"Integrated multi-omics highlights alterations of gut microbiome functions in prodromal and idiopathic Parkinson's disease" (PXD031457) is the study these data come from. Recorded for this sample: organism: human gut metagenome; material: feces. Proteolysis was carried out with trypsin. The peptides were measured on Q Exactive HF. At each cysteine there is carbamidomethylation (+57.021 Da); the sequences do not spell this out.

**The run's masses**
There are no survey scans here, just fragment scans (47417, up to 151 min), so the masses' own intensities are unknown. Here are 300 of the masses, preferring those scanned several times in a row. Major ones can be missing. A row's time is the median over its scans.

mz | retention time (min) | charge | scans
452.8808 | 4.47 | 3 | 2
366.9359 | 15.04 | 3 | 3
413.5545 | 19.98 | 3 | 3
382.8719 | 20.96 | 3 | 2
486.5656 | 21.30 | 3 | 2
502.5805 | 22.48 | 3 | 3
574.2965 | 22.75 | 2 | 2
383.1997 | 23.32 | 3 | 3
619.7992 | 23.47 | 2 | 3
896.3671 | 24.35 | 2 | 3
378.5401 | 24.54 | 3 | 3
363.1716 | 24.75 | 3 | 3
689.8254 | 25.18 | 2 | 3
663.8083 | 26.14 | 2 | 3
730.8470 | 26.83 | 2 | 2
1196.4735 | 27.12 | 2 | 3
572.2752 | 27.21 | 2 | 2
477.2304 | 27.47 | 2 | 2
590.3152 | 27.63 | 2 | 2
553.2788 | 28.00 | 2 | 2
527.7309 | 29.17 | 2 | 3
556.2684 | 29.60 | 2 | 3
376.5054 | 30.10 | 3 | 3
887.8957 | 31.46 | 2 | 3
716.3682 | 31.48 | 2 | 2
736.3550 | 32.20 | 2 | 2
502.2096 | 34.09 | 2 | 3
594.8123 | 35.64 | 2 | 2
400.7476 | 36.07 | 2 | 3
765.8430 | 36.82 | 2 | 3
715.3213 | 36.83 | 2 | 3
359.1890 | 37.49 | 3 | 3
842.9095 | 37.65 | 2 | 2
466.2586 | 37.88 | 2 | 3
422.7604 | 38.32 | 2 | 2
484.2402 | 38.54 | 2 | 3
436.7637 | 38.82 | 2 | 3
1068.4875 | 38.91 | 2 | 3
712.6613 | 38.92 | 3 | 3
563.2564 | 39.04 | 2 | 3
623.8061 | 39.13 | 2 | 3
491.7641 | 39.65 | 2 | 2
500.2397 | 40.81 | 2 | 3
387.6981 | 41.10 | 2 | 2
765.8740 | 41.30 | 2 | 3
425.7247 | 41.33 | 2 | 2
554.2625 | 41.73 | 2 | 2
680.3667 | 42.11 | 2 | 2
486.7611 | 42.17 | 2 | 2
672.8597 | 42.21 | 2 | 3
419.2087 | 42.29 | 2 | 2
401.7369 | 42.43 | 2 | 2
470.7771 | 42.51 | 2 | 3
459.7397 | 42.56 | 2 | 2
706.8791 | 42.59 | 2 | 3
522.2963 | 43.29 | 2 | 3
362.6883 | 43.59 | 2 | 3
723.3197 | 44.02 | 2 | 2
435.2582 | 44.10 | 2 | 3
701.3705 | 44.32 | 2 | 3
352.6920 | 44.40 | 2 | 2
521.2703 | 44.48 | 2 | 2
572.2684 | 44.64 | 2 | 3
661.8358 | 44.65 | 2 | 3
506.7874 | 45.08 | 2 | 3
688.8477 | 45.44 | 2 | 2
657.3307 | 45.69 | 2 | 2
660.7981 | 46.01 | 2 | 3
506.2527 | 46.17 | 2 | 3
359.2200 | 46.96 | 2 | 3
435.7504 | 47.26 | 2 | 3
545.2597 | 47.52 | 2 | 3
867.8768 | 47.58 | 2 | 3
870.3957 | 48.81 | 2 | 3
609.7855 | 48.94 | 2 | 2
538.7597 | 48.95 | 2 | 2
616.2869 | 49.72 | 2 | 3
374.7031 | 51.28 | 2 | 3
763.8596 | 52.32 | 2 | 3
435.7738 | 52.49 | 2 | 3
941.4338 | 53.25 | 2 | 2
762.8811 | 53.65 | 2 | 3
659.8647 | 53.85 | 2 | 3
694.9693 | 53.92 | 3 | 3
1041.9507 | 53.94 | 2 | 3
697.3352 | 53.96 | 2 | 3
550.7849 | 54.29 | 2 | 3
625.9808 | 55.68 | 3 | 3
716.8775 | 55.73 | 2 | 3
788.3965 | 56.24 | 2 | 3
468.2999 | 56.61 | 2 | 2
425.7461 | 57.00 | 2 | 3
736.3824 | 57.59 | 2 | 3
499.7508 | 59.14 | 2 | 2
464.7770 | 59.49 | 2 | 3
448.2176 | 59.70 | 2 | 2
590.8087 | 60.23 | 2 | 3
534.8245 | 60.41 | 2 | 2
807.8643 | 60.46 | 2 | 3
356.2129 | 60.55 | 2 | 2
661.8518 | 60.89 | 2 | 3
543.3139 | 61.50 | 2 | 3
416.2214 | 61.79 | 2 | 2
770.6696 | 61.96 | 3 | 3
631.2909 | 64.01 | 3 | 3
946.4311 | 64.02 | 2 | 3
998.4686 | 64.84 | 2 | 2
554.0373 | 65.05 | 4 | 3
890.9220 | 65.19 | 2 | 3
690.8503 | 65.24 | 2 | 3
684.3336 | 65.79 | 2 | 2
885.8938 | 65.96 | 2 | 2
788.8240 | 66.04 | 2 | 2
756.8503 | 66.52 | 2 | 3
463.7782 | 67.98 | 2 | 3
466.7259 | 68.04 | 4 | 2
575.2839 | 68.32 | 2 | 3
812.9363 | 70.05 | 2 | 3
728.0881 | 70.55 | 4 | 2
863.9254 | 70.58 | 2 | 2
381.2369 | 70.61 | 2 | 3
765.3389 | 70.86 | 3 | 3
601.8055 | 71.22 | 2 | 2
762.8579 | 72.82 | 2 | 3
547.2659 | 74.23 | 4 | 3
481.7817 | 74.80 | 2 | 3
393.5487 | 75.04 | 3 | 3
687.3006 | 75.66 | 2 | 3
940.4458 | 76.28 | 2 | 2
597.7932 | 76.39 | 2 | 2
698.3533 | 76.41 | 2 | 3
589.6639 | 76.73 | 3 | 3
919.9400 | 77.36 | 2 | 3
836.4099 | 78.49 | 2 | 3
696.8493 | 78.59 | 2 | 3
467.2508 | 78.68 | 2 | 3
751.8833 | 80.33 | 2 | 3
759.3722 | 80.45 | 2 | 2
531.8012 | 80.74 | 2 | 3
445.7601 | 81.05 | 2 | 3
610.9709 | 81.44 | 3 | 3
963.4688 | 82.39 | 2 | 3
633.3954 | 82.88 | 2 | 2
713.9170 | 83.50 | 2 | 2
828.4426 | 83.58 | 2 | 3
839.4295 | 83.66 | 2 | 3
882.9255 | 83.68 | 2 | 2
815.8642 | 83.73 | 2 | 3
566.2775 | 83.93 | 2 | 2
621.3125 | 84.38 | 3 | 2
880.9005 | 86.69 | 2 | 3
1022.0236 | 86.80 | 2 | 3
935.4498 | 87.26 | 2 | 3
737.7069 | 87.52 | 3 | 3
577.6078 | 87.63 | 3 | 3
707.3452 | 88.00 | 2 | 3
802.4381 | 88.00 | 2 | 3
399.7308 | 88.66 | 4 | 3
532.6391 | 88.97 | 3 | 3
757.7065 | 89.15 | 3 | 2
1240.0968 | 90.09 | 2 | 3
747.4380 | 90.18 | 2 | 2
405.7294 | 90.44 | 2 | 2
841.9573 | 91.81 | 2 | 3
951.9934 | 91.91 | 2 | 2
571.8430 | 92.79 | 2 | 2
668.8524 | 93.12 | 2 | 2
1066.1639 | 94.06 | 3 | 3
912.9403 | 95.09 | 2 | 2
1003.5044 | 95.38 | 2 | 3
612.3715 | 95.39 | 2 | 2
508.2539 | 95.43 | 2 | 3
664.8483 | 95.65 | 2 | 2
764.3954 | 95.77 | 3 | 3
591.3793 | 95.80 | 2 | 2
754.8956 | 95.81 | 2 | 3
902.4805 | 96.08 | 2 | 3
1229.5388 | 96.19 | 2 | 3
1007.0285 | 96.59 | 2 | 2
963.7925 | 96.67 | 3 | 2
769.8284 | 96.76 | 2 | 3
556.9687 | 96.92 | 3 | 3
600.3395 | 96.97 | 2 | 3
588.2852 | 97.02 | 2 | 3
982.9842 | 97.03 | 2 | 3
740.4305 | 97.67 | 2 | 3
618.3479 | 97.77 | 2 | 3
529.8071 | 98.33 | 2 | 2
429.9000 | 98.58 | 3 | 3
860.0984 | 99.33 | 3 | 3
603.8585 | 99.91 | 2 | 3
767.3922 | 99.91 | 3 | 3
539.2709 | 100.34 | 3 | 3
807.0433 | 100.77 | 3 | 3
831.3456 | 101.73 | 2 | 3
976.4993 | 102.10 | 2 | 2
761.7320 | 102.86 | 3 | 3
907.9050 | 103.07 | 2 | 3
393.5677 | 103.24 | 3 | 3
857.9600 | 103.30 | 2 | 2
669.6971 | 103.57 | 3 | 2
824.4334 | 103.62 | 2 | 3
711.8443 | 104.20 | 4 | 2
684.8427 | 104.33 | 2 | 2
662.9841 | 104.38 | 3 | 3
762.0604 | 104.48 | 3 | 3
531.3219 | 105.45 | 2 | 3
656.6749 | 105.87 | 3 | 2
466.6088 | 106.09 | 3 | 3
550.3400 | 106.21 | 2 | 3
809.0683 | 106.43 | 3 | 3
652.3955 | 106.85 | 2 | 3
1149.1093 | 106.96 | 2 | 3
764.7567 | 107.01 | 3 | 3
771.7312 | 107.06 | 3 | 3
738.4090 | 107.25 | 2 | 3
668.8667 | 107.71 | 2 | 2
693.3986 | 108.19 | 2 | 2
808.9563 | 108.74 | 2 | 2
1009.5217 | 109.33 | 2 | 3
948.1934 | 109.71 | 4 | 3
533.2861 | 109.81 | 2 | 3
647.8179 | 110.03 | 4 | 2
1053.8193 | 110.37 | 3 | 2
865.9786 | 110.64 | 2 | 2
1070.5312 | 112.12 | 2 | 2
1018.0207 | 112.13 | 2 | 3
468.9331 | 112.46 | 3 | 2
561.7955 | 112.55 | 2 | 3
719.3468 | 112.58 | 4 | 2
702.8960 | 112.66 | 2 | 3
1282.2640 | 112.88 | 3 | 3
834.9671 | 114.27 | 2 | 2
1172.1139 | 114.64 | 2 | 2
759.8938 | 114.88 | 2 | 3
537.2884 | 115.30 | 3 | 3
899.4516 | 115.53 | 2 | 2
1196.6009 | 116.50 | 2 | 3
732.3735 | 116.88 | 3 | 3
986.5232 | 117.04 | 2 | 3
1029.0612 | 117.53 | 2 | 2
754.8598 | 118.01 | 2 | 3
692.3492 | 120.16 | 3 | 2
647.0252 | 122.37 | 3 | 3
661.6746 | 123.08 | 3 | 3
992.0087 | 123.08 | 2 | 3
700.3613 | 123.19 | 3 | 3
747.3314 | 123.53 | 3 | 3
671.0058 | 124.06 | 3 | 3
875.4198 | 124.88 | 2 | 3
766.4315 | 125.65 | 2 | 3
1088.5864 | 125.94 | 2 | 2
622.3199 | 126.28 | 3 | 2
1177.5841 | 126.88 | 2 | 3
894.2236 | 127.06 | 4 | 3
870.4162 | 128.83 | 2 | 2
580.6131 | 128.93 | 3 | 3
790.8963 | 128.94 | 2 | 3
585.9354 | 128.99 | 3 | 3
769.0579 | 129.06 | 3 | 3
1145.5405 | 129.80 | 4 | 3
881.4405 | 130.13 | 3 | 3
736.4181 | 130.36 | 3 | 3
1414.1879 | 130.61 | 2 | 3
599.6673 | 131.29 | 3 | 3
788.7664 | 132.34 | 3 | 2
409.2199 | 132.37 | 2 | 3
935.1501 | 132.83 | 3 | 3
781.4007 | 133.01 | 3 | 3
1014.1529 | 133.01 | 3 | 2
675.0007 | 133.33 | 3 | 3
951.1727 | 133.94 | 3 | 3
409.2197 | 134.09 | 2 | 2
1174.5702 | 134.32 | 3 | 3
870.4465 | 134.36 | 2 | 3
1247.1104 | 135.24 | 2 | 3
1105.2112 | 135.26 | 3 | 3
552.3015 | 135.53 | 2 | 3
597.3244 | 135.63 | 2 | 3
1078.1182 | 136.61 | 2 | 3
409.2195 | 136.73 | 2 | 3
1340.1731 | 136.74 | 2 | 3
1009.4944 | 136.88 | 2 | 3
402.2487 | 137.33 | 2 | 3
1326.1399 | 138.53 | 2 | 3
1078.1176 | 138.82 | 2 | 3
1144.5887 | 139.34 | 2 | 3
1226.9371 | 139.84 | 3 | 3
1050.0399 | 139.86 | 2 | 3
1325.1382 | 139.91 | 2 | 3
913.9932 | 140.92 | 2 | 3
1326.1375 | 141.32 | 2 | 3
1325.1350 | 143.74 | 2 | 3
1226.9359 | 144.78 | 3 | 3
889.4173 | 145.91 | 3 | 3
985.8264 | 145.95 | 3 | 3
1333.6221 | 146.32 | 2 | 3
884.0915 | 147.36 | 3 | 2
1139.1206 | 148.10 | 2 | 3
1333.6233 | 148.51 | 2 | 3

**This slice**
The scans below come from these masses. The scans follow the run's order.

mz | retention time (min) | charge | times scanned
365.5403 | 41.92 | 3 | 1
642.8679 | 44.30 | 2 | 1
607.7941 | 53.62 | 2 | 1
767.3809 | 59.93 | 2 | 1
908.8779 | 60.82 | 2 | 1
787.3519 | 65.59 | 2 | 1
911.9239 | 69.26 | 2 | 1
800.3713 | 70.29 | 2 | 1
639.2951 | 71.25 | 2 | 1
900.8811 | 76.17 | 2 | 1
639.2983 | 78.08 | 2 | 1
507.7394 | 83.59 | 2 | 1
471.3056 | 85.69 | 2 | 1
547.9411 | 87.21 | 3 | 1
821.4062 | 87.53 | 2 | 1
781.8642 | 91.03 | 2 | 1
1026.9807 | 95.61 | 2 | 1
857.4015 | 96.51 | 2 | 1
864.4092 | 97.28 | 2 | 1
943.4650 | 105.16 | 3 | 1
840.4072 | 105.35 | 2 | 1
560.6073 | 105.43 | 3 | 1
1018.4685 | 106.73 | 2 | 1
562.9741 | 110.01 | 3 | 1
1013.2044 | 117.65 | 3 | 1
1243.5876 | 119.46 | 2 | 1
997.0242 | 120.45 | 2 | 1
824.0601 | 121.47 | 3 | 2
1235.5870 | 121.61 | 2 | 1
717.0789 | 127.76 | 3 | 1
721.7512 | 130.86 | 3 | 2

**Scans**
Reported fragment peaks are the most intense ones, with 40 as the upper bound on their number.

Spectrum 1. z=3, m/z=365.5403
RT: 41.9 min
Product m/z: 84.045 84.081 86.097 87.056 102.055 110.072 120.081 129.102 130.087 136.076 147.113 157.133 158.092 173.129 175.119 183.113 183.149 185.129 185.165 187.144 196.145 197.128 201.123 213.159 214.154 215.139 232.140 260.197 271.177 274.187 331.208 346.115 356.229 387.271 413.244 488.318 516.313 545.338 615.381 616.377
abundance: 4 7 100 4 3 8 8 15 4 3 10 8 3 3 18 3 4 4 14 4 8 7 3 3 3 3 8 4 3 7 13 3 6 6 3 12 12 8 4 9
Interpreted peaks: [(175.119, "y1 +R"), (232.140, "y2 +G"), (331.208, "y3 +V"), (158.092, "y1-NH3"), (87.056, "a1"), (157.133, "internal IA-CO"), (173.129, "internal SI-CO"), (183.113, "internal SI-H2O"), (185.129, "internal IA"), (185.165, "internal IV-CO"), (201.123, "internal SI"), (213.159, "internal IV"), (86.097, "immonium L/I"), (110.072, "immonium H")]
Matches:
  NGAHIASIVGR	0.90

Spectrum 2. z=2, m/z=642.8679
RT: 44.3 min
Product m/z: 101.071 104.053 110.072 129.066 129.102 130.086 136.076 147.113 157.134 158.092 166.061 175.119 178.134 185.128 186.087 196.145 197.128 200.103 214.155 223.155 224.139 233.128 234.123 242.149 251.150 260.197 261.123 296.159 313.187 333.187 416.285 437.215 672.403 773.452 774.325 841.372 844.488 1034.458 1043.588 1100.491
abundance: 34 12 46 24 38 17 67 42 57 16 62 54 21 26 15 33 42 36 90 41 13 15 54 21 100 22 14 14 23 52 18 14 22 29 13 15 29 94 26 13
Interpreted peaks: [(147.113, "y1 +K"), (260.197, "y2 +I"), (416.285, "y4 +GV"), (672.403, "y7 +GAQ"), (773.452, "y8 +T"), (844.488, "y9 +A"), (1043.588, "y11 +AQ"), (242.149, "b2 +QI"), (313.187, "b3 +A"), (129.102, "y1-H2O"), (130.086, "y1-NH3"), (224.139, "b2-H2O"), (296.159, "b3-NH3"), (101.071, "a1"), (214.155, "a2")]
Matches:
  QIAQATGAQGVIK	0.99

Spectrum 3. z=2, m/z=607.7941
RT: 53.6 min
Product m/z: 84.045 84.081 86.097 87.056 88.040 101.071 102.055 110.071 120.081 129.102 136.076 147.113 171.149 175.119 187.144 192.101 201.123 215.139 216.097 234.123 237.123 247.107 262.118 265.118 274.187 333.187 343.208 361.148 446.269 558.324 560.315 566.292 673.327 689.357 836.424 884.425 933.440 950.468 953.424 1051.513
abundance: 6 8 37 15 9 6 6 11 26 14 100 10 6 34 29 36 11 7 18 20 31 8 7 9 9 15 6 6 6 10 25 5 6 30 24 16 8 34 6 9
Interpreted peaks: [(175.119, "y1 +R"), (333.187, "y3 +SA"), (446.269, "y4 +I"), (560.315, "y5 +N"), (689.357, "y6 +E"), (836.424, "y7 +F"), (950.468, "y8 +N"), (1051.513, "y9 +T"), (265.118, "b2 +YT"), (933.440, "y8-NH3"), (247.107, "b2-H2O"), (361.148, "b3-H2O"), (237.123, "a2"), (201.123, "internal IS"), (216.097, "internal TN"), (234.123, "internal NF-CO"), (262.118, "internal NF"), (84.045, "immonium E-H2O"), (86.097, "immonium L/I"), (87.056, "immonium N"), (102.055, "immonium E"), (120.081, "immonium F"), (136.076, "immonium Y")]
Matches:
  YTNFENISAR	0.99

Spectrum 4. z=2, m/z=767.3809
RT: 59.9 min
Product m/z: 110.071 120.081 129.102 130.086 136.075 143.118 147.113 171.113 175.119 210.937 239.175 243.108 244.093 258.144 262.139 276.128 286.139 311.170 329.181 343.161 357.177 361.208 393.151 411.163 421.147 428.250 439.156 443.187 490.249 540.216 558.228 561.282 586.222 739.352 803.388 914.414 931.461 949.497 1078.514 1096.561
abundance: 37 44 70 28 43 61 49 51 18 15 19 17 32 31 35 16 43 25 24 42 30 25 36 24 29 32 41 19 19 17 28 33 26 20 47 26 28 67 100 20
Interpreted peaks: [(147.113, "y1 +K"), (262.139, "y2 +D"), (361.208, "y3 +V"), (490.249, "y4 +E"), (561.282, "y5 +A"), (803.388, "y7 +NQ"), (1078.514, "y9 +FQ"), (171.113, "b2 +VA"), (286.139, "b3 +D"), (343.161, "b4 +G"), (129.102, "y1-H2O"), (130.086, "y1-NH3"), (914.414, "y8-NH3"), (143.118, "a2"), (258.144, "a3"), (243.108, "internal QN"), (244.093, "internal ADG"), (357.177, "internal ADGI"), (443.187, "internal NQAE"), (120.081, "immonium F")]
Matches:
  VADGIFQNQAEVDK	0.99

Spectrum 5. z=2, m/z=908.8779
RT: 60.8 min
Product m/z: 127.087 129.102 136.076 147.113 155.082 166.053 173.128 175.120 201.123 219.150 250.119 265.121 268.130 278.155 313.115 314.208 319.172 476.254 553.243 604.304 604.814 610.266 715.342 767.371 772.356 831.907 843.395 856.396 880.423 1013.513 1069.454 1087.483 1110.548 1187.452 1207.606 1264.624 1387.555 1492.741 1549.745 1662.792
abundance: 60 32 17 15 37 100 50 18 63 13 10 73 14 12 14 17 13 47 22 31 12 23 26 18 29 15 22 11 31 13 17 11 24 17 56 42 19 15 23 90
Interpreted peaks: [(166.053, "y1 +M[Oxidation]"), (265.121, "y2 +V"), (201.123, "b2 +TV"), (314.208, "b3 +L"), (1069.454, "b10-H2O"), (1387.555, "b13-H2O"), (173.128, "a2")]
Matches:
  TVLMNHCSGSCGTFVM[Oxidation]	0.90

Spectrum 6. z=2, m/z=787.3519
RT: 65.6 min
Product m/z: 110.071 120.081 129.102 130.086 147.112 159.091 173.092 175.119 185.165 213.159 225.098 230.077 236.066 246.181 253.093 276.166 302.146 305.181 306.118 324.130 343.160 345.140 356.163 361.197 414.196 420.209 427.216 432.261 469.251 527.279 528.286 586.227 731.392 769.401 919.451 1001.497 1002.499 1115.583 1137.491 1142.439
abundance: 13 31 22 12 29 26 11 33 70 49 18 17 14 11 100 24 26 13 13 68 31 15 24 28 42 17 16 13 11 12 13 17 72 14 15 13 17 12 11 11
Interpreted peaks: [(147.112, "y1 +K"), (246.181, "y2 +V"), (432.261, "y3 +W"), (1137.491, "y9"), (253.093, "b2 +DH"), (324.130, "b3 +A"), (1142.439, "b10"), (129.102, "y1-H2O"), (130.086, "y1-NH3"), (306.118, "b3-H2O"), (225.098, "a2"), (110.071, "immonium H"), (159.091, "immonium W")]
Matches:
  DHAIDMSDQEWVK	0.99

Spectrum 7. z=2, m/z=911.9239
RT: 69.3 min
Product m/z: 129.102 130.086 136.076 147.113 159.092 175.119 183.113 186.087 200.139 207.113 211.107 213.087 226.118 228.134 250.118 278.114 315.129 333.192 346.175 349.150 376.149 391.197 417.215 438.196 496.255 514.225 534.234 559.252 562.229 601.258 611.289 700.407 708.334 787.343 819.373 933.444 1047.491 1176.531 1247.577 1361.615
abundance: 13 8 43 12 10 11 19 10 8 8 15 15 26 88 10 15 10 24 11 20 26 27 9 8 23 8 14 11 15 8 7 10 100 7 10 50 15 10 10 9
Interpreted peaks: [(147.113, "y1 +K"), (333.192, "y2 +W"), (496.255, "y3 +Y"), (708.334, "y5 +PD"), (933.444, "y7 +PQ"), (1047.491, "y8 +N"), (1176.531, "y9 +E"), (1247.577, "y10 +A"), (1361.615, "y11 +N"), (228.134, "b2 +LN"), (391.197, "b3 +Y"), (129.102, "y1-H2O"), (130.086, "y1-NH3"), (819.373, "y6-NH3"), (211.107, "b2-NH3"), (559.252, "b5-NH3"), (200.139, "a2"), (186.087, "internal AN"), (213.087, "internal PD"), (226.118, "internal PQ"), (250.118, "internal NY-CO"), (278.114, "internal NY"), (315.129, "internal NAE"), (349.150, "internal NYA"), (376.149, "internal PDY"), (438.196, "internal PQPD"), (562.229, "internal PDYW"), (601.258, "internal PQPDY"), (787.343, "internal PQPDYW"), (136.076, "immonium Y"), (159.092, "immonium W")]
Matches:
  LNYANAENPQPDYWK	0.99

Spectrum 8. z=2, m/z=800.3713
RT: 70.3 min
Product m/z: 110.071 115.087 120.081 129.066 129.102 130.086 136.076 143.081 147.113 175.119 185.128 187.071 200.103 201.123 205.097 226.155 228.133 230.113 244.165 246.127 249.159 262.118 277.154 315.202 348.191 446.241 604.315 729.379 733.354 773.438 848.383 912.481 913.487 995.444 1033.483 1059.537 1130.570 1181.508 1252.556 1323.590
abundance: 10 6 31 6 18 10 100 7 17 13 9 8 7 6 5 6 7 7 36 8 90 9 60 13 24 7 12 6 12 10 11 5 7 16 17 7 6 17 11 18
Interpreted peaks: [(147.113, "y1 +K"), (244.165, "y2 +P"), (315.202, "y3 +A"), (446.241, "y4 +M"), (604.315, "y6 +GT"), (733.354, "y7 +E"), (848.383, "y8 +D"), (995.444, "y9 +F"), (1181.508, "y11 +GE"), (1252.556, "y12 +A"), (1323.590, "y13 +A"), (277.154, "b2 +YL"), (348.191, "b3 +A"), (129.102, "y1-H2O"), (130.086, "y1-NH3"), (226.155, "y2-H2O"), (249.159, "a2"), (115.087, "internal AA-CO"), (129.066, "internal AG"), (143.081, "internal AA"), (185.128, "internal LA"), (187.071, "internal GE"), (200.103, "internal AAG"), (120.081, "immonium F"), (136.076, "immonium Y")]
Matches:
  YLAAGEFDEGTMAPK	0.99

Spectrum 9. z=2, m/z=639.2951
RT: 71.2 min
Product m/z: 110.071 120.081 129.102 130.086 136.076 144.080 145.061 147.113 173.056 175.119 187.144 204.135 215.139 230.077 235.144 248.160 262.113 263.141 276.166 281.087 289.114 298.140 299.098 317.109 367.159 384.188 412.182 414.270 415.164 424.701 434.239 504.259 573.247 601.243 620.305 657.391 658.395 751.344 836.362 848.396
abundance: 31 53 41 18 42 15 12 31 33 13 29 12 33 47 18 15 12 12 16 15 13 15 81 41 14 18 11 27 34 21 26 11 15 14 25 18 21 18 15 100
Interpreted peaks: [(147.113, "y1 +K"), (248.160, "y2 +T"), (434.239, "y3 +W"), (620.305, "y5 +GE"), (751.344, "y6 +M"), (848.396, "y7 +P"), (424.701, "y7++"), (173.056, "b2 +DG"), (230.077, "b3 +G"), (317.109, "b4 +S"), (129.102, "y1-H2O"), (130.086, "y1-NH3"), (299.098, "b4-H2O"), (412.182, "b5-H2O"), (145.061, "a2"), (289.114, "a4"), (415.164, "internal PMGE"), (601.243, "internal PMGEW")]
Matches:
  DGGSLPMGEWTK	0.99

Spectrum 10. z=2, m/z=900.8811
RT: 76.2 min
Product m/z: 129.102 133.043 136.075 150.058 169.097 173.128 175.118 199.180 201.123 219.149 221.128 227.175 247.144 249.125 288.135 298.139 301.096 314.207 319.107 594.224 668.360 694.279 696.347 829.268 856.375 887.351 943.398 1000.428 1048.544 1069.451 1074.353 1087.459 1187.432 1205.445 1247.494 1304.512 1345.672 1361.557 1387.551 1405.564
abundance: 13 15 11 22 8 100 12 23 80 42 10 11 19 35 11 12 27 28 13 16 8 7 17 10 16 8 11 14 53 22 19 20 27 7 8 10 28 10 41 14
Relative to scan 5, the neutral mass is about 15.99 Da lighter. Recurring here: scan 5's b2 and b3. Moved by the same mass: that scan's y1 to 150.058, y2 to 249.125.
Interpreted peaks: [(150.058, "y1 +M"), (249.125, "y2 +V"), (201.123, "b2 +TV"), (314.207, "b3 +L"), (696.347, "b6 +MNH"), (856.375, "b7 +C"), (943.398, "b8 +S"), (1000.428, "b9 +G"), (1087.459, "b10 +S"), (1247.494, "b11 +C"), (1304.512, "b12 +G"), (1405.564, "b13 +T"), (1069.451, "b10-H2O"), (1387.551, "b13-H2O"), (694.279, "b13-H2O++"), (173.128, "a2"), (219.149, "internal FV-CO"), (247.144, "internal FV"), (301.096, "internal CGT-H2O"), (319.107, "internal CGT"), (133.043, "immonium C(cam)")]
Matches:
  TVLMNHCSGSCGTFVM	0.99

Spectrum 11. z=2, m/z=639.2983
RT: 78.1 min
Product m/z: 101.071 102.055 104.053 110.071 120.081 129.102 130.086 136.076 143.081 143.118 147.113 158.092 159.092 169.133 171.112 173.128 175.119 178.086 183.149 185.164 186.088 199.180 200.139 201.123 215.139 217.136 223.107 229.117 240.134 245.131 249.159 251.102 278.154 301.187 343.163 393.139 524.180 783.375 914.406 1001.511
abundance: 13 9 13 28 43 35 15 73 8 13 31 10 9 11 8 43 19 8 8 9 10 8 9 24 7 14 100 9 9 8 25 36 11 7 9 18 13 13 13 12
Interpreted peaks: [(147.113, "y1 +K"), (278.154, "y2 +M"), (783.375, "y6"), (914.406, "y7 +M"), (251.102, "b2 +SY"), (129.102, "y1-H2O"), (130.086, "y1-NH3"), (223.107, "a2"), (201.123, "internal DI-CO"), (217.136, "internal IM-CO"), (229.117, "internal DI"), (245.131, "internal IM"), (343.163, "internal NDI"), (393.139, "internal YND"), (524.180, "internal MYND"), (104.053, "immonium M"), (136.076, "immonium Y")]
Matches:
  SYIMYNDIMK	0.99

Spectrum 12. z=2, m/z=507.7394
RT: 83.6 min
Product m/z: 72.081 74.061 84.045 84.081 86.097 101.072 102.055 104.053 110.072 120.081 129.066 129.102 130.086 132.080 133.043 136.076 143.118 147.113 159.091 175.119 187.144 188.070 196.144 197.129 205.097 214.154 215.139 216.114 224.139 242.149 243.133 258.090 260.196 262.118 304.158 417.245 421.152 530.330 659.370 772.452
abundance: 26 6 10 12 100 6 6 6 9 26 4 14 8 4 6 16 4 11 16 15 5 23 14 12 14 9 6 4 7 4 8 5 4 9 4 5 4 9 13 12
Interpreted peaks: none made
Matches: no reliable match

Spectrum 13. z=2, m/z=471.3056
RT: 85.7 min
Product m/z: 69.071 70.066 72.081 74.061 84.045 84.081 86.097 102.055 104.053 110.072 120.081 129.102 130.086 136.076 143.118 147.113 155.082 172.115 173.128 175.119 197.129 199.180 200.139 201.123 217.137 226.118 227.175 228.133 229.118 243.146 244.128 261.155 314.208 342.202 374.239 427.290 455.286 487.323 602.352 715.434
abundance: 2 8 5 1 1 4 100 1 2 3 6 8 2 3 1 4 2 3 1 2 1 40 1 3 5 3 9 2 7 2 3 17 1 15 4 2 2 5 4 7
Interpreted peaks: [(147.113, "y1 +K"), (261.155, "y2 +N"), (374.239, "y3 +I"), (487.323, "y4 +I"), (602.352, "y5 +D"), (715.434, "y6 +I"), (227.175, "b2 +IL"), (455.286, "b4 +ID"), (129.102, "y1-H2O"), (130.086, "y1-NH3"), (243.146, "y2-H2O"), (244.128, "y2-NH3"), (199.180, "a2"), (427.290, "a4"), (200.139, "internal IN-CO"), (201.123, "internal ID-CO"), (228.133, "internal IN"), (229.118, "internal ID"), (342.202, "internal LID"), (84.081, "immonium K-NH3"), (86.097, "immonium L/I")]
Matches:
  ILIDIINK	0.30
  IIIDLINK	0.30
  LLLDLINK	0.30

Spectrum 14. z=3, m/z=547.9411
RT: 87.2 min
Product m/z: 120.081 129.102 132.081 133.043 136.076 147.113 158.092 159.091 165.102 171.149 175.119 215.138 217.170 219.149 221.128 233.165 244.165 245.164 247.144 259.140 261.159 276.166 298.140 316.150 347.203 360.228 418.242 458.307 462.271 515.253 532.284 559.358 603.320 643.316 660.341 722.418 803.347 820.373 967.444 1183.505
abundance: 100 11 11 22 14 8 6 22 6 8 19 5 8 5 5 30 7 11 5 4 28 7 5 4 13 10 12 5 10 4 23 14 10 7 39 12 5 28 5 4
Interpreted peaks: [(175.119, "y1 +R"), (276.166, "y2 +T"), (347.203, "y3 +A"), (418.242, "y4 +A"), (532.284, "y5 +N"), (603.320, "y6 +A"), (660.341, "y7 +G"), (820.373, "y8 +C"), (967.444, "y9 +F"), (1183.505, "y11 +DT"), (261.159, "b2 +LF"), (360.228, "b3 +V"), (158.092, "y1-NH3"), (259.140, "y2-NH3"), (165.102, "y3-H2O++"), (515.253, "y5-NH3"), (643.316, "y7-NH3"), (803.347, "y8-NH3"), (233.165, "a2"), (219.149, "internal FV-CO"), (247.144, "internal FV"), (298.140, "internal VDT-H2O"), (316.150, "internal VDT"), (120.081, "immonium F"), (133.043, "immonium C(cam)")]
Matches:
  LFVVDTFCGANAATR	0.99

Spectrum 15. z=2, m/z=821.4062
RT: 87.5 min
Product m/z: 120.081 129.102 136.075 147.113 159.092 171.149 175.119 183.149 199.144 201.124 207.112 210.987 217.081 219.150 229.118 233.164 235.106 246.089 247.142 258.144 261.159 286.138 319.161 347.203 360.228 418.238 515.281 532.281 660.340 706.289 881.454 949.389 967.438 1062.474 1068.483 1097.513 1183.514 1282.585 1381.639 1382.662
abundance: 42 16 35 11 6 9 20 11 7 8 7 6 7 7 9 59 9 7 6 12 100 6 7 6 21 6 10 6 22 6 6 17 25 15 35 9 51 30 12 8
Same neutral mass as scan 14, in a different charge state and at about the same time. The peaks in common include scan 14's b3, y1, y3, y4, y5, y7, y9 and y11.
Interpreted peaks: [(175.119, "y1 +R"), (347.203, "y3 +AT"), (418.238, "y4 +A"), (532.281, "y5 +N"), (660.340, "y7 +GA"), (967.438, "y9 +FC"), (1068.483, "y10 +T"), (1183.514, "y11 +D"), (1282.585, "y12 +V"), (1381.639, "y13 +V"), (261.159, "b2 +LF"), (360.228, "b3 +V"), (233.164, "a2"), (171.149, "internal VV-CO"), (199.144, "internal VV"), (217.081, "internal DT"), (219.150, "internal FV-CO"), (247.142, "internal FV"), (120.081, "immonium F")]
Matches:
  LFVVDTFCGANAATR	0.99

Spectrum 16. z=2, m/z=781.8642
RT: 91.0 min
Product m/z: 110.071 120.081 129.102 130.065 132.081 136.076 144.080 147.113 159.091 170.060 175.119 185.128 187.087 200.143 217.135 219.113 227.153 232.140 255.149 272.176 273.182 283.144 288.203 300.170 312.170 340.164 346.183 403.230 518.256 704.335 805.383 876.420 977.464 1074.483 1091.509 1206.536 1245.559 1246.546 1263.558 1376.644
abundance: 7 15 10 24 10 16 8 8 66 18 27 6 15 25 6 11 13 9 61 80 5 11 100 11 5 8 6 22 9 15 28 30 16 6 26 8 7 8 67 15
Interpreted peaks: [(175.119, "y1 +R"), (288.203, "y2 +L"), (403.230, "y3 +D"), (518.256, "y4 +D"), (704.335, "y5 +W"), (805.383, "y6 +T"), (876.420, "y7 +A"), (977.464, "y8 +T"), (1091.509, "y9 +N"), (1206.536, "y10 +D"), (1263.558, "y11 +G"), (1376.644, "y12 +L"), (300.170, "b2 +WL"), (1074.483, "y9-NH3"), (1245.559, "y11-H2O"), (272.176, "a2"), (159.091, "immonium W")]
Matches:
  WLGDNTATWDDLR	0.99

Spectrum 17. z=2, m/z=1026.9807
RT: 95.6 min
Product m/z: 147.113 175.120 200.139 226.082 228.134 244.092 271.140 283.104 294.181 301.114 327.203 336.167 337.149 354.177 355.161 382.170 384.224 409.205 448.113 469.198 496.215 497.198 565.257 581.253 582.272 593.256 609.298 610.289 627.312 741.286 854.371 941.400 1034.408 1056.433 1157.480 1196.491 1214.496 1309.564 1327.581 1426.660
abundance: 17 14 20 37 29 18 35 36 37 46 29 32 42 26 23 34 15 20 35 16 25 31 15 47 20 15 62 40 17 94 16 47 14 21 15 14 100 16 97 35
Interpreted peaks: [(147.113, "y1 +K"), (294.181, "y2 +F"), (409.205, "y3 +D"), (581.253, "y5 +GD"), (741.286, "y6 +C"), (854.371, "y7 +I"), (941.400, "y8 +S"), (1056.433, "y9 +D"), (1157.480, "y10 +T"), (1214.496, "y11 +G"), (1327.581, "y12 +L"), (1426.660, "y13 +V"), (244.092, "b2 +EN"), (301.114, "b3 +G"), (627.312, "b6 +VNL"), (1196.491, "y11-H2O"), (1309.564, "y12-H2O"), (226.082, "b2-H2O"), (283.104, "b3-H2O"), (382.170, "b4-H2O"), (496.215, "b5-H2O"), (497.198, "b5-NH3"), (609.298, "b6-H2O"), (610.289, "b6-NH3"), (200.139, "internal NL-CO"), (228.134, "internal NL"), (271.140, "internal NGV"), (327.203, "internal VNL"), (384.224, "internal GVNL"), (448.113, "internal CGDD")]
Matches:
  ENGVNLVLGTDSICGDDFK	0.99

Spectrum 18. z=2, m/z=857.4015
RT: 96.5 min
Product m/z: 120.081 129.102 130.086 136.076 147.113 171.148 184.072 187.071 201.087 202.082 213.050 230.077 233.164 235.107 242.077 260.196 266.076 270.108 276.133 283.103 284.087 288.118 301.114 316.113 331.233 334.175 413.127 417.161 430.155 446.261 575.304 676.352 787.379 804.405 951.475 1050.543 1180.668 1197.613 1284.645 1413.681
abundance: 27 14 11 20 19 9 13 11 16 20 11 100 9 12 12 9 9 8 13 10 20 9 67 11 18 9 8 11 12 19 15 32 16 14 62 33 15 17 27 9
Interpreted peaks: [(147.113, "y1 +K"), (260.196, "y2 +L"), (331.233, "y3 +A"), (446.261, "y4 +D"), (575.304, "y5 +E"), (676.352, "y6 +T"), (804.405, "y7 +Q"), (951.475, "y8 +F"), (1050.543, "y9 +V"), (1197.613, "y10 +F"), (1284.645, "y11 +S"), (1413.681, "y12 +E"), (230.077, "b2 +ND"), (301.114, "b3 +A"), (430.155, "b4 +E"), (129.102, "y1-H2O"), (130.086, "y1-NH3"), (787.379, "y7-NH3"), (213.050, "b2-NH3"), (283.103, "b3-H2O"), (284.087, "b3-NH3"), (413.127, "b4-NH3"), (202.082, "a2"), (187.071, "internal DA"), (201.087, "internal AE"), (235.107, "internal SF"), (270.108, "internal AES-H2O"), (276.133, "internal FQ"), (288.118, "internal AES"), (316.113, "internal DAE"), (334.175, "internal SFV"), (417.161, "internal TEDA"), (120.081, "immonium F")]
Matches:
  NDAESFVFQTEDALK	0.99

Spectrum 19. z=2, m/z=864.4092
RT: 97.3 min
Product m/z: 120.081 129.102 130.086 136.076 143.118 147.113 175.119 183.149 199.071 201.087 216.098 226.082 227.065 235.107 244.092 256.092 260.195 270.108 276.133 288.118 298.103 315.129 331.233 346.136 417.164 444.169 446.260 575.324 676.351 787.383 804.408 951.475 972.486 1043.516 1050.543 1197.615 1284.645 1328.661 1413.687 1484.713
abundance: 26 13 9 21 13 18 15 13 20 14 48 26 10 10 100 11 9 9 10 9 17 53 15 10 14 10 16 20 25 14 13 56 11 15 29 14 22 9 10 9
Interpreted peaks: none made
Matches: no reliable match

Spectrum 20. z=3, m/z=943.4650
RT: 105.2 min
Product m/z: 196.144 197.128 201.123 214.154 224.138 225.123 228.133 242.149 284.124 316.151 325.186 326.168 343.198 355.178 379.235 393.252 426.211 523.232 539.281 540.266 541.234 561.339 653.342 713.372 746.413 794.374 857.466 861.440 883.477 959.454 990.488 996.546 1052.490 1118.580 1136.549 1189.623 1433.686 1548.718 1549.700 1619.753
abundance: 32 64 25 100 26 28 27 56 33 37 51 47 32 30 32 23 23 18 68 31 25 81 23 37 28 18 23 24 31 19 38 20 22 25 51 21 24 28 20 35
Interpreted peaks: [(393.252, "y3 +FVK"), (197.128, "y3++"), (561.339, "y5 +PA"), (746.413, "y7 +NA"), (861.440, "y8 +D"), (990.488, "y9 +E"), (1118.580, "y10 +K"), (1189.623, "y11 +A"), (1433.686, "y13 +DE"), (1548.718, "y14 +D"), (1619.753, "y15 +A"), (959.454, "y18++ +ANL"), (1052.490, "y19++ +W"), (1136.549, "y21++ +PA"), (242.149, "b2 +QL"), (343.198, "b3 +T"), (224.138, "b2-H2O"), (225.123, "b2-NH3"), (325.186, "b3-H2O"), (326.168, "b3-NH3"), (539.281, "b5-H2O"), (540.266, "b5-NH3"), (214.154, "a2"), (201.123, "internal TV"), (228.133, "internal NL"), (284.124, "internal DPA"), (316.151, "internal TVD"), (355.178, "internal PAW"), (426.211, "internal PAWA"), (653.342, "internal PAWANL")]
Matches:
  QLTVDPAWANLADDEAKEDNAPAFVK	0.99

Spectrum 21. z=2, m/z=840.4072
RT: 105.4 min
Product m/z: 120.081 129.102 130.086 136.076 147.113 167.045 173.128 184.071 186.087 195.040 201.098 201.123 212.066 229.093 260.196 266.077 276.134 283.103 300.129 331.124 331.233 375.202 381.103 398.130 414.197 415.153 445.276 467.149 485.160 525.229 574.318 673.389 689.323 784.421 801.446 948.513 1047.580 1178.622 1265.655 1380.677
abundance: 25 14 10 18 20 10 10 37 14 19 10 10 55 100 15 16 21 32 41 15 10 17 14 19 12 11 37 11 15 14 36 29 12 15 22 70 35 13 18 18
Interpreted peaks: [(147.113, "y1 +K"), (260.196, "y2 +L"), (331.233, "y3 +A"), (445.276, "y4 +N"), (574.318, "y5 +E"), (673.389, "y6 +V"), (801.446, "y7 +Q"), (948.513, "y8 +F"), (1047.580, "y9 +V"), (1178.622, "y10 +M"), (1265.655, "y11 +S"), (1380.677, "y12 +D"), (229.093, "b2 +NN"), (300.129, "b3 +A"), (415.153, "b4 +D"), (129.102, "y1-H2O"), (130.086, "y1-NH3"), (784.421, "y7-NH3"), (212.066, "b2-NH3"), (283.103, "b3-NH3"), (398.130, "b4-NH3"), (485.160, "b5-NH3"), (201.098, "a2"), (186.087, "internal NA"), (276.134, "internal FQ"), (375.202, "internal VFQ"), (414.197, "internal VENA"), (120.081, "immonium F")]
Matches:
  NNADSMVFQVENALK	0.99

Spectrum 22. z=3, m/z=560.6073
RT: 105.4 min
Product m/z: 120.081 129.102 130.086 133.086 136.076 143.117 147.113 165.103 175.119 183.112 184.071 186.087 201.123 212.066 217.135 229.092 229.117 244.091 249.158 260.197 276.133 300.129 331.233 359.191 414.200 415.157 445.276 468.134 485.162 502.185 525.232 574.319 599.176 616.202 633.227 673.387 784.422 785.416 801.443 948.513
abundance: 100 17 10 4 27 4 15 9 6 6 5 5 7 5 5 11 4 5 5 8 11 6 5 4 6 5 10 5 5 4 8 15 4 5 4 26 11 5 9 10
Same neutral mass as scan 21, at another charge and at about the same time. The peaks in common include scan 21's y1, y2, y3, y4, y5, y6, y7 and y8.
Interpreted peaks: [(147.113, "y1 +K"), (260.197, "y2 +L"), (331.233, "y3 +A"), (445.276, "y4 +N"), (574.319, "y5 +E"), (673.387, "y6 +V"), (801.443, "y7 +Q"), (948.513, "y8 +F"), (229.092, "b2 +NN"), (300.129, "b3 +A"), (415.157, "b4 +D"), (502.185, "b5 +S"), (633.227, "b6 +M"), (129.102, "y1-H2O"), (130.086, "y1-NH3"), (784.422, "y7-NH3"), (212.066, "b2-NH3"), (485.162, "b5-NH3"), (616.202, "b6-NH3"), (186.087, "internal NA"), (201.123, "internal VE-CO"), (229.117, "internal VE"), (244.091, "internal EN"), (276.133, "internal FQ"), (414.200, "internal VENA"), (120.081, "immonium F")]
Matches:
  NNADSMVFQVENALK	0.99

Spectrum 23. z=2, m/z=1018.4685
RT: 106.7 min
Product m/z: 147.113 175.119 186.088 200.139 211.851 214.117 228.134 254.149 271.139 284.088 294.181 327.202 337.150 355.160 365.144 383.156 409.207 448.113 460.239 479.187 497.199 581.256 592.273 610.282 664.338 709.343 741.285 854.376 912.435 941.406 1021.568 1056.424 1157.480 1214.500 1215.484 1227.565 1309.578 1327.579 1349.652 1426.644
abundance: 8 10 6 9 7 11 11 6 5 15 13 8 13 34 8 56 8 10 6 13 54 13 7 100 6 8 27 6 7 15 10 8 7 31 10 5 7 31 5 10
Against scan 17, the neutral mass is about 17.02 Da lighter. Shared peaks include that scan's y6, y7, y8, y9, y10, y11, y12 and y13. Shifted by that mass: that scan's b3 to 284.088, b6 to 610.282.
Interpreted peaks: [(147.113, "y1 +K"), (294.181, "y2 +F"), (409.207, "y3 +D"), (581.256, "y5 +GD"), (741.285, "y6 +C"), (854.376, "y7 +I"), (941.406, "y8 +S"), (1056.424, "y9 +D"), (1157.480, "y10 +T"), (1214.500, "y11 +G"), (1327.579, "y12 +L"), (1426.644, "y13 +V"), (284.088, "b3 +EN[Ammonia-loss]G"), (383.156, "b4 +V"), (497.199, "b5 +N"), (610.282, "b6 +L"), (1309.578, "y12-H2O"), (365.144, "b4-H2O"), (479.187, "b5-H2O"), (592.273, "b6-H2O"), (355.160, "a4"), (200.139, "internal NL-CO"), (214.117, "internal VN"), (228.134, "internal NL"), (271.139, "internal GVN"), (327.202, "internal VNL"), (448.113, "internal CGDD")]
Matches:
  EN[Ammonia-loss]GVNLVLGTDSICGDDFK	0.70

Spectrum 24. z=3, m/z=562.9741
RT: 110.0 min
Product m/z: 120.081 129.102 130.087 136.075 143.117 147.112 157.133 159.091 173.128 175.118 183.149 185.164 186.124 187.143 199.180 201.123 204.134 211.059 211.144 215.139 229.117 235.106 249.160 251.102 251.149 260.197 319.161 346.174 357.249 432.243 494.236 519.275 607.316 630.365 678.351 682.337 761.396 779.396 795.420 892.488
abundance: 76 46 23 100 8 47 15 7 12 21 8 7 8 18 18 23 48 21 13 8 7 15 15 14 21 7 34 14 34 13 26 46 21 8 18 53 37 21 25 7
Interpreted peaks: [(147.112, "y1 +K"), (204.134, "y2 +G"), (319.161, "y3 +D"), (432.243, "y4 +I"), (519.275, "y5 +S"), (682.337, "y6 +Y"), (795.420, "y7 +L"), (251.149, "b2 +LH"), (494.236, "b4 +QD"), (607.316, "b5 +L"), (678.351, "b6 +A"), (779.396, "b7 +T"), (892.488, "b8 +L"), (129.102, "y1-H2O"), (130.087, "y1-NH3"), (186.124, "y2-H2O"), (761.396, "b7-H2O"), (173.128, "internal SI-CO"), (187.143, "internal TL-CO"), (201.123, "internal SI"), (215.139, "internal TL"), (229.117, "internal DL"), (251.102, "internal YS"), (136.075, "immonium Y")]
Matches:
  LHQDLATLLYSIDGK	0.99

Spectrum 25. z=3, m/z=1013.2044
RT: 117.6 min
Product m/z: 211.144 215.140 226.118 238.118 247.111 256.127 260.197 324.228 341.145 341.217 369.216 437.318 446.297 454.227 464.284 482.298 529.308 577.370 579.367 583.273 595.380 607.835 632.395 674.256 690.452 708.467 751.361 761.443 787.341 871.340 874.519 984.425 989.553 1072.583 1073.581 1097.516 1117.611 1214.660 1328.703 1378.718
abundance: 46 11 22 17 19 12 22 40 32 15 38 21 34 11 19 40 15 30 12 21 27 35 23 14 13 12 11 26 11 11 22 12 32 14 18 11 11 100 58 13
Interpreted peaks: [(260.197, "y2 +LK"), (446.297, "y4 +SV"), (632.395, "y6 +SV"), (761.443, "y7 +E"), (874.519, "y8 +I"), (989.553, "y9 +D"), (1117.611, "y10 +Q"), (1214.660, "y11 +P"), (607.835, "y11++"), (1328.703, "y12 +N"), (256.127, "b3 +GTP"), (369.216, "b4 +L"), (482.298, "b5 +I"), (595.380, "b6 +L"), (708.467, "b7 +I"), (215.140, "y4-NH3++"), (238.118, "b3-H2O"), (464.284, "b5-H2O"), (577.370, "b6-H2O"), (690.452, "b7-H2O"), (341.217, "a4"), (211.144, "internal PL"), (226.118, "internal PQ"), (324.228, "internal PLI"), (341.145, "internal PQD"), (454.227, "internal PQDI"), (583.273, "internal PQDIE")]
Matches:
  GTPLILIDGSEGDLNTINPQDIESVSVLK	0.99

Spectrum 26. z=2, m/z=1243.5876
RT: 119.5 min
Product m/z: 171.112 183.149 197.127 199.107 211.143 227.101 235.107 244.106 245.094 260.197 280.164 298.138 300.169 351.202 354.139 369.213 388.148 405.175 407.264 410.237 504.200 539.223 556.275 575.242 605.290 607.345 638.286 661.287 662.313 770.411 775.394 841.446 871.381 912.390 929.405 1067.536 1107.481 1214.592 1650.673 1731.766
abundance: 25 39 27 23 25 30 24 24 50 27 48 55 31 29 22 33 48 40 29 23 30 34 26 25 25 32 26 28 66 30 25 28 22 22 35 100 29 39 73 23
Interpreted peaks: [(260.197, "y2 +LK"), (407.264, "y3 +F"), (607.345, "y5 +AE"), (770.411, "y6 +Y"), (841.446, "y7 +A"), (1067.536, "y9 +PE"), (1214.592, "y10 +F"), (1731.766, "y14"), (199.107, "b2 +TP"), (556.275, "b5 +M[Oxidation]PI"), (171.112, "a2"), (298.138, "internal PEA"), (405.175, "internal QEF"), (410.237, "internal PIAQ")]
Matches:
  TPM[Oxidation]PIAQMEQEFPEAYAEFLK	0.90
  TPMPIAQM[Oxidation]EQEFPEAYAEFLK	0.10

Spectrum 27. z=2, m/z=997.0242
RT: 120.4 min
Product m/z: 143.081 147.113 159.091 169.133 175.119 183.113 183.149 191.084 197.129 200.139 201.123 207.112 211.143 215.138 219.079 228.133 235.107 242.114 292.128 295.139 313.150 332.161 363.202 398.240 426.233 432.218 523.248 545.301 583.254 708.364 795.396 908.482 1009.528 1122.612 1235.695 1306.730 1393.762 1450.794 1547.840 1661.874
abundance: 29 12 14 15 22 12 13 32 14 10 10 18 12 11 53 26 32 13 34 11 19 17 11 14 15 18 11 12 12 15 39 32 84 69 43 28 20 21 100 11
Interpreted peaks: [(175.119, "y1 +R"), (432.218, "y4 +GAE"), (545.301, "y5 +L"), (708.364, "y6 +Y"), (795.396, "y7 +S"), (908.482, "y8 +L"), (1009.528, "y9 +T"), (1122.612, "y10 +L"), (1235.695, "y11 +L"), (1306.730, "y12 +A"), (1393.762, "y13 +S"), (1450.794, "y14 +G"), (1547.840, "y15 +P"), (1661.874, "y16 +N"), (219.079, "b2 +SM"), (332.161, "b3 +L"), (583.254, "b6-NH3"), (191.084, "a2"), (183.113, "internal LS-H2O"), (197.129, "internal LT-H2O"), (200.139, "internal LN-CO"), (201.123, "internal LS"), (215.138, "internal LT"), (228.133, "internal LN"), (242.114, "internal PGS"), (313.150, "internal PGSA"), (426.233, "internal PGSAL")]
Matches:
  SMLNPGSALLTLSYLGAER	0.99

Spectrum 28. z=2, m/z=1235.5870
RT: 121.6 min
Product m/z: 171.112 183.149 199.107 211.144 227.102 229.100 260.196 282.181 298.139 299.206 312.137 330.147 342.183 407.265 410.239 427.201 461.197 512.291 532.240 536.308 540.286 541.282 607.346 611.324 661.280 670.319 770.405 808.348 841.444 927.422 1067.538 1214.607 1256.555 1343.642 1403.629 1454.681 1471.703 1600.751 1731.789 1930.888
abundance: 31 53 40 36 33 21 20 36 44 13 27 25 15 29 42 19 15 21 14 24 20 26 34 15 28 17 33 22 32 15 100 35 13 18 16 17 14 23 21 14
Relative to scan 26, this peptide measures about 16.00 Da lighter. The peaks in common include scan 26's y2, y3, y5, y6, y7, y9, y10 and y14. Moved by the same mass: scan 26's b5 to 540.286.
Interpreted peaks: [(260.196, "y2 +LK"), (407.265, "y3 +F"), (536.308, "y4 +E"), (607.346, "y5 +A"), (770.405, "y6 +Y"), (841.444, "y7 +A"), (1067.538, "y9 +PE"), (1214.607, "y10 +F"), (1343.642, "y11 +E"), (1471.703, "y12 +Q"), (1600.751, "y13 +E"), (1731.789, "y14 +M"), (1930.888, "y16 +AQ"), (199.107, "b2 +TP"), (330.147, "b3 +M"), (427.201, "b4 +P"), (540.286, "b5 +I"), (611.324, "b6 +A"), (1256.555, "b11"), (1403.629, "b12 +F"), (1454.681, "y12-NH3"), (312.137, "b3-H2O"), (171.112, "a2"), (512.291, "a5"), (183.149, "internal PI-CO"), (211.144, "internal PI"), (227.102, "internal PE"), (229.100, "internal PM"), (282.181, "internal PIA"), (298.139, "internal PEA"), (342.183, "internal MPI"), (410.239, "internal PIAQ"), (532.240, "internal PEAYA"), (541.282, "internal PIAQM"), (661.280, "internal PEAYAE"), (670.319, "internal PIAQME")]
Matches:
  TPMPIAQMEQEFPEAYAEFLK	0.99

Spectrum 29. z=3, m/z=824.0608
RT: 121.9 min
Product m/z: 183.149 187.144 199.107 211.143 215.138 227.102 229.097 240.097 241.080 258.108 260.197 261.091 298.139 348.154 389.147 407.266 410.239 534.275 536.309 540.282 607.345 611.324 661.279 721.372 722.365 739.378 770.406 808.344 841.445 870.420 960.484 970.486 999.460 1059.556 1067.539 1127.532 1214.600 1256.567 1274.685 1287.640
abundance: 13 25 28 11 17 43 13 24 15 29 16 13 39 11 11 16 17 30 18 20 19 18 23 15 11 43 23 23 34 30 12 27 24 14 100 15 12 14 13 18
The same neutral mass as scan 28, at another charge and at about the same time. Shared peaks include that scan's y2, y3, y4, y5, y6, y7, y9 and y10.
Interpreted peaks: [(260.197, "y2 +LK"), (407.266, "y3 +F"), (536.309, "y4 +E"), (607.345, "y5 +A"), (770.406, "y6 +Y"), (841.445, "y7 +A"), (970.486, "y8 +E"), (1067.539, "y9 +P"), (534.275, "y9++"), (1214.600, "y10 +F"), (199.107, "b2 +TP"), (540.282, "b5 +MPI"), (611.324, "b6 +A"), (739.378, "b7 +Q"), (870.420, "b8 +M"), (999.460, "b9 +E"), (1127.532, "b10 +Q"), (1256.567, "b11 +E"), (721.372, "b7-H2O"), (183.149, "internal PI-CO"), (211.143, "internal PI"), (227.102, "internal PE"), (240.097, "internal EQ-H2O"), (258.108, "internal EQ"), (261.091, "internal ME"), (298.139, "internal PEA"), (348.154, "internal AEF"), (389.147, "internal QME"), (410.239, "internal PIAQ"), (661.279, "internal PEAYAE")]
Matches:
  TPMPIAQMEQEFPEAYAEFLK	0.99

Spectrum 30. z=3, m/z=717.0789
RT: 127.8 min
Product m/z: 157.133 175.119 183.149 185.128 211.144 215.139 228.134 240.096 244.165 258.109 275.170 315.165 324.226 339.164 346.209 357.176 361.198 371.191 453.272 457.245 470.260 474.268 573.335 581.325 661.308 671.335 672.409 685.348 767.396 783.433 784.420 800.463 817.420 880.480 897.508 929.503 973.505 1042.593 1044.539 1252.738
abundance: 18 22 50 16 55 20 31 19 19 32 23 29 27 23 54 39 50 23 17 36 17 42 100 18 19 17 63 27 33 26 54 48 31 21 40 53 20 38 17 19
Interpreted peaks: [(672.409, "y6"), (800.463, "y7 +Q"), (929.503, "y8 +E"), (1042.593, "y9 +L"), (1252.738, "y11 +PL"), (315.165, "b3 +ISN"), (671.335, "b6 +IQD"), (784.420, "b7 +I"), (897.508, "b8 +L"), (783.433, "y7-NH3"), (767.396, "b7-NH3"), (880.480, "b8-NH3"), (324.226, "internal ILP"), (357.176, "internal IQD"), (371.191, "internal LEQ"), (453.272, "internal PLLE"), (470.260, "internal IQDI")]
Matches:
  ISNIQDILPLLEQIVQQGK	0.85

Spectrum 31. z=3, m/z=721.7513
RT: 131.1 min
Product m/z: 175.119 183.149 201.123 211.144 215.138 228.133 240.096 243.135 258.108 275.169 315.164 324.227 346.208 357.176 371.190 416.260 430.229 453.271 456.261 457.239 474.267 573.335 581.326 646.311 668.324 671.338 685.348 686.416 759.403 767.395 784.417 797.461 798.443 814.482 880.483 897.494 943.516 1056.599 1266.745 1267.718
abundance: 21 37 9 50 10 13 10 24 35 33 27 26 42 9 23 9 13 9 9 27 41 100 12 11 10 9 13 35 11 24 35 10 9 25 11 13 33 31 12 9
Interpreted peaks: none made
Matches: unidentified

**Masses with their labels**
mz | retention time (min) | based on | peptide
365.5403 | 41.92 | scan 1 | NGAHIASIVGR
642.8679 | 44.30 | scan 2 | QIAQATGAQGVIK
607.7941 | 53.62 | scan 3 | YTNFENISAR
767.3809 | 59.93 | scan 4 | VADGIFQNQAEVDK
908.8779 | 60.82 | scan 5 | TVLMNHCSGSCGTFVM[Oxidation]
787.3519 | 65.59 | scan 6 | DHAIDMSDQEWVK
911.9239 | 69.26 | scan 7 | LNYANAENPQPDYWK
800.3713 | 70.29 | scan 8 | YLAAGEFDEGTMAPK
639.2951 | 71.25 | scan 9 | DGGSLPMGEWTK
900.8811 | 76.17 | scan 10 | TVLMNHCSGSCGTFVM
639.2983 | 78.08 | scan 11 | SYIMYNDIMK
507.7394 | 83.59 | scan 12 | no label
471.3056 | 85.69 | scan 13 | ILIDIINK (I or L uncertain)
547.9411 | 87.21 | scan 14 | LFVVDTFCGANAATR
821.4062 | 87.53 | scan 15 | LFVVDTFCGANAATR
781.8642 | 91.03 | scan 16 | WLGDNTATWDDLR
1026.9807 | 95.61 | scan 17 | ENGVNLVLGTDSICGDDFK
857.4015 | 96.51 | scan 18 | NDAESFVFQTEDALK
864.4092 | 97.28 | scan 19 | no label
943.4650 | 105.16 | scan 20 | QLTVDPAWANLADDEAKEDNAPAFVK
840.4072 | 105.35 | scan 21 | NNADSMVFQVENALK
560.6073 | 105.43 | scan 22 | NNADSMVFQVENALK
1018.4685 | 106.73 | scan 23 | EN[Ammonia-loss]GVNLVLGTDSICGDDFK (uncertain)
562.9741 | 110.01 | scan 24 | LHQDLATLLYSIDGK
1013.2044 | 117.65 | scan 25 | GTPLILIDGSEGDLNTINPQDIESVSVLK
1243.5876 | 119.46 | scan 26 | TPM[Oxidation]PIAQMEQEFPEAYAEFLK (site uncertain)
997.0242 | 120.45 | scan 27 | SMLNPGSALLTLSYLGAER
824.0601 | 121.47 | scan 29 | TPMPIAQMEQEFPEAYAEFLK
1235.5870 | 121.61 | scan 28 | TPMPIAQMEQEFPEAYAEFLK
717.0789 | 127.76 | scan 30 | ISNIQDILPLLEQIVQQGK
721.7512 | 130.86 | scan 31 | no label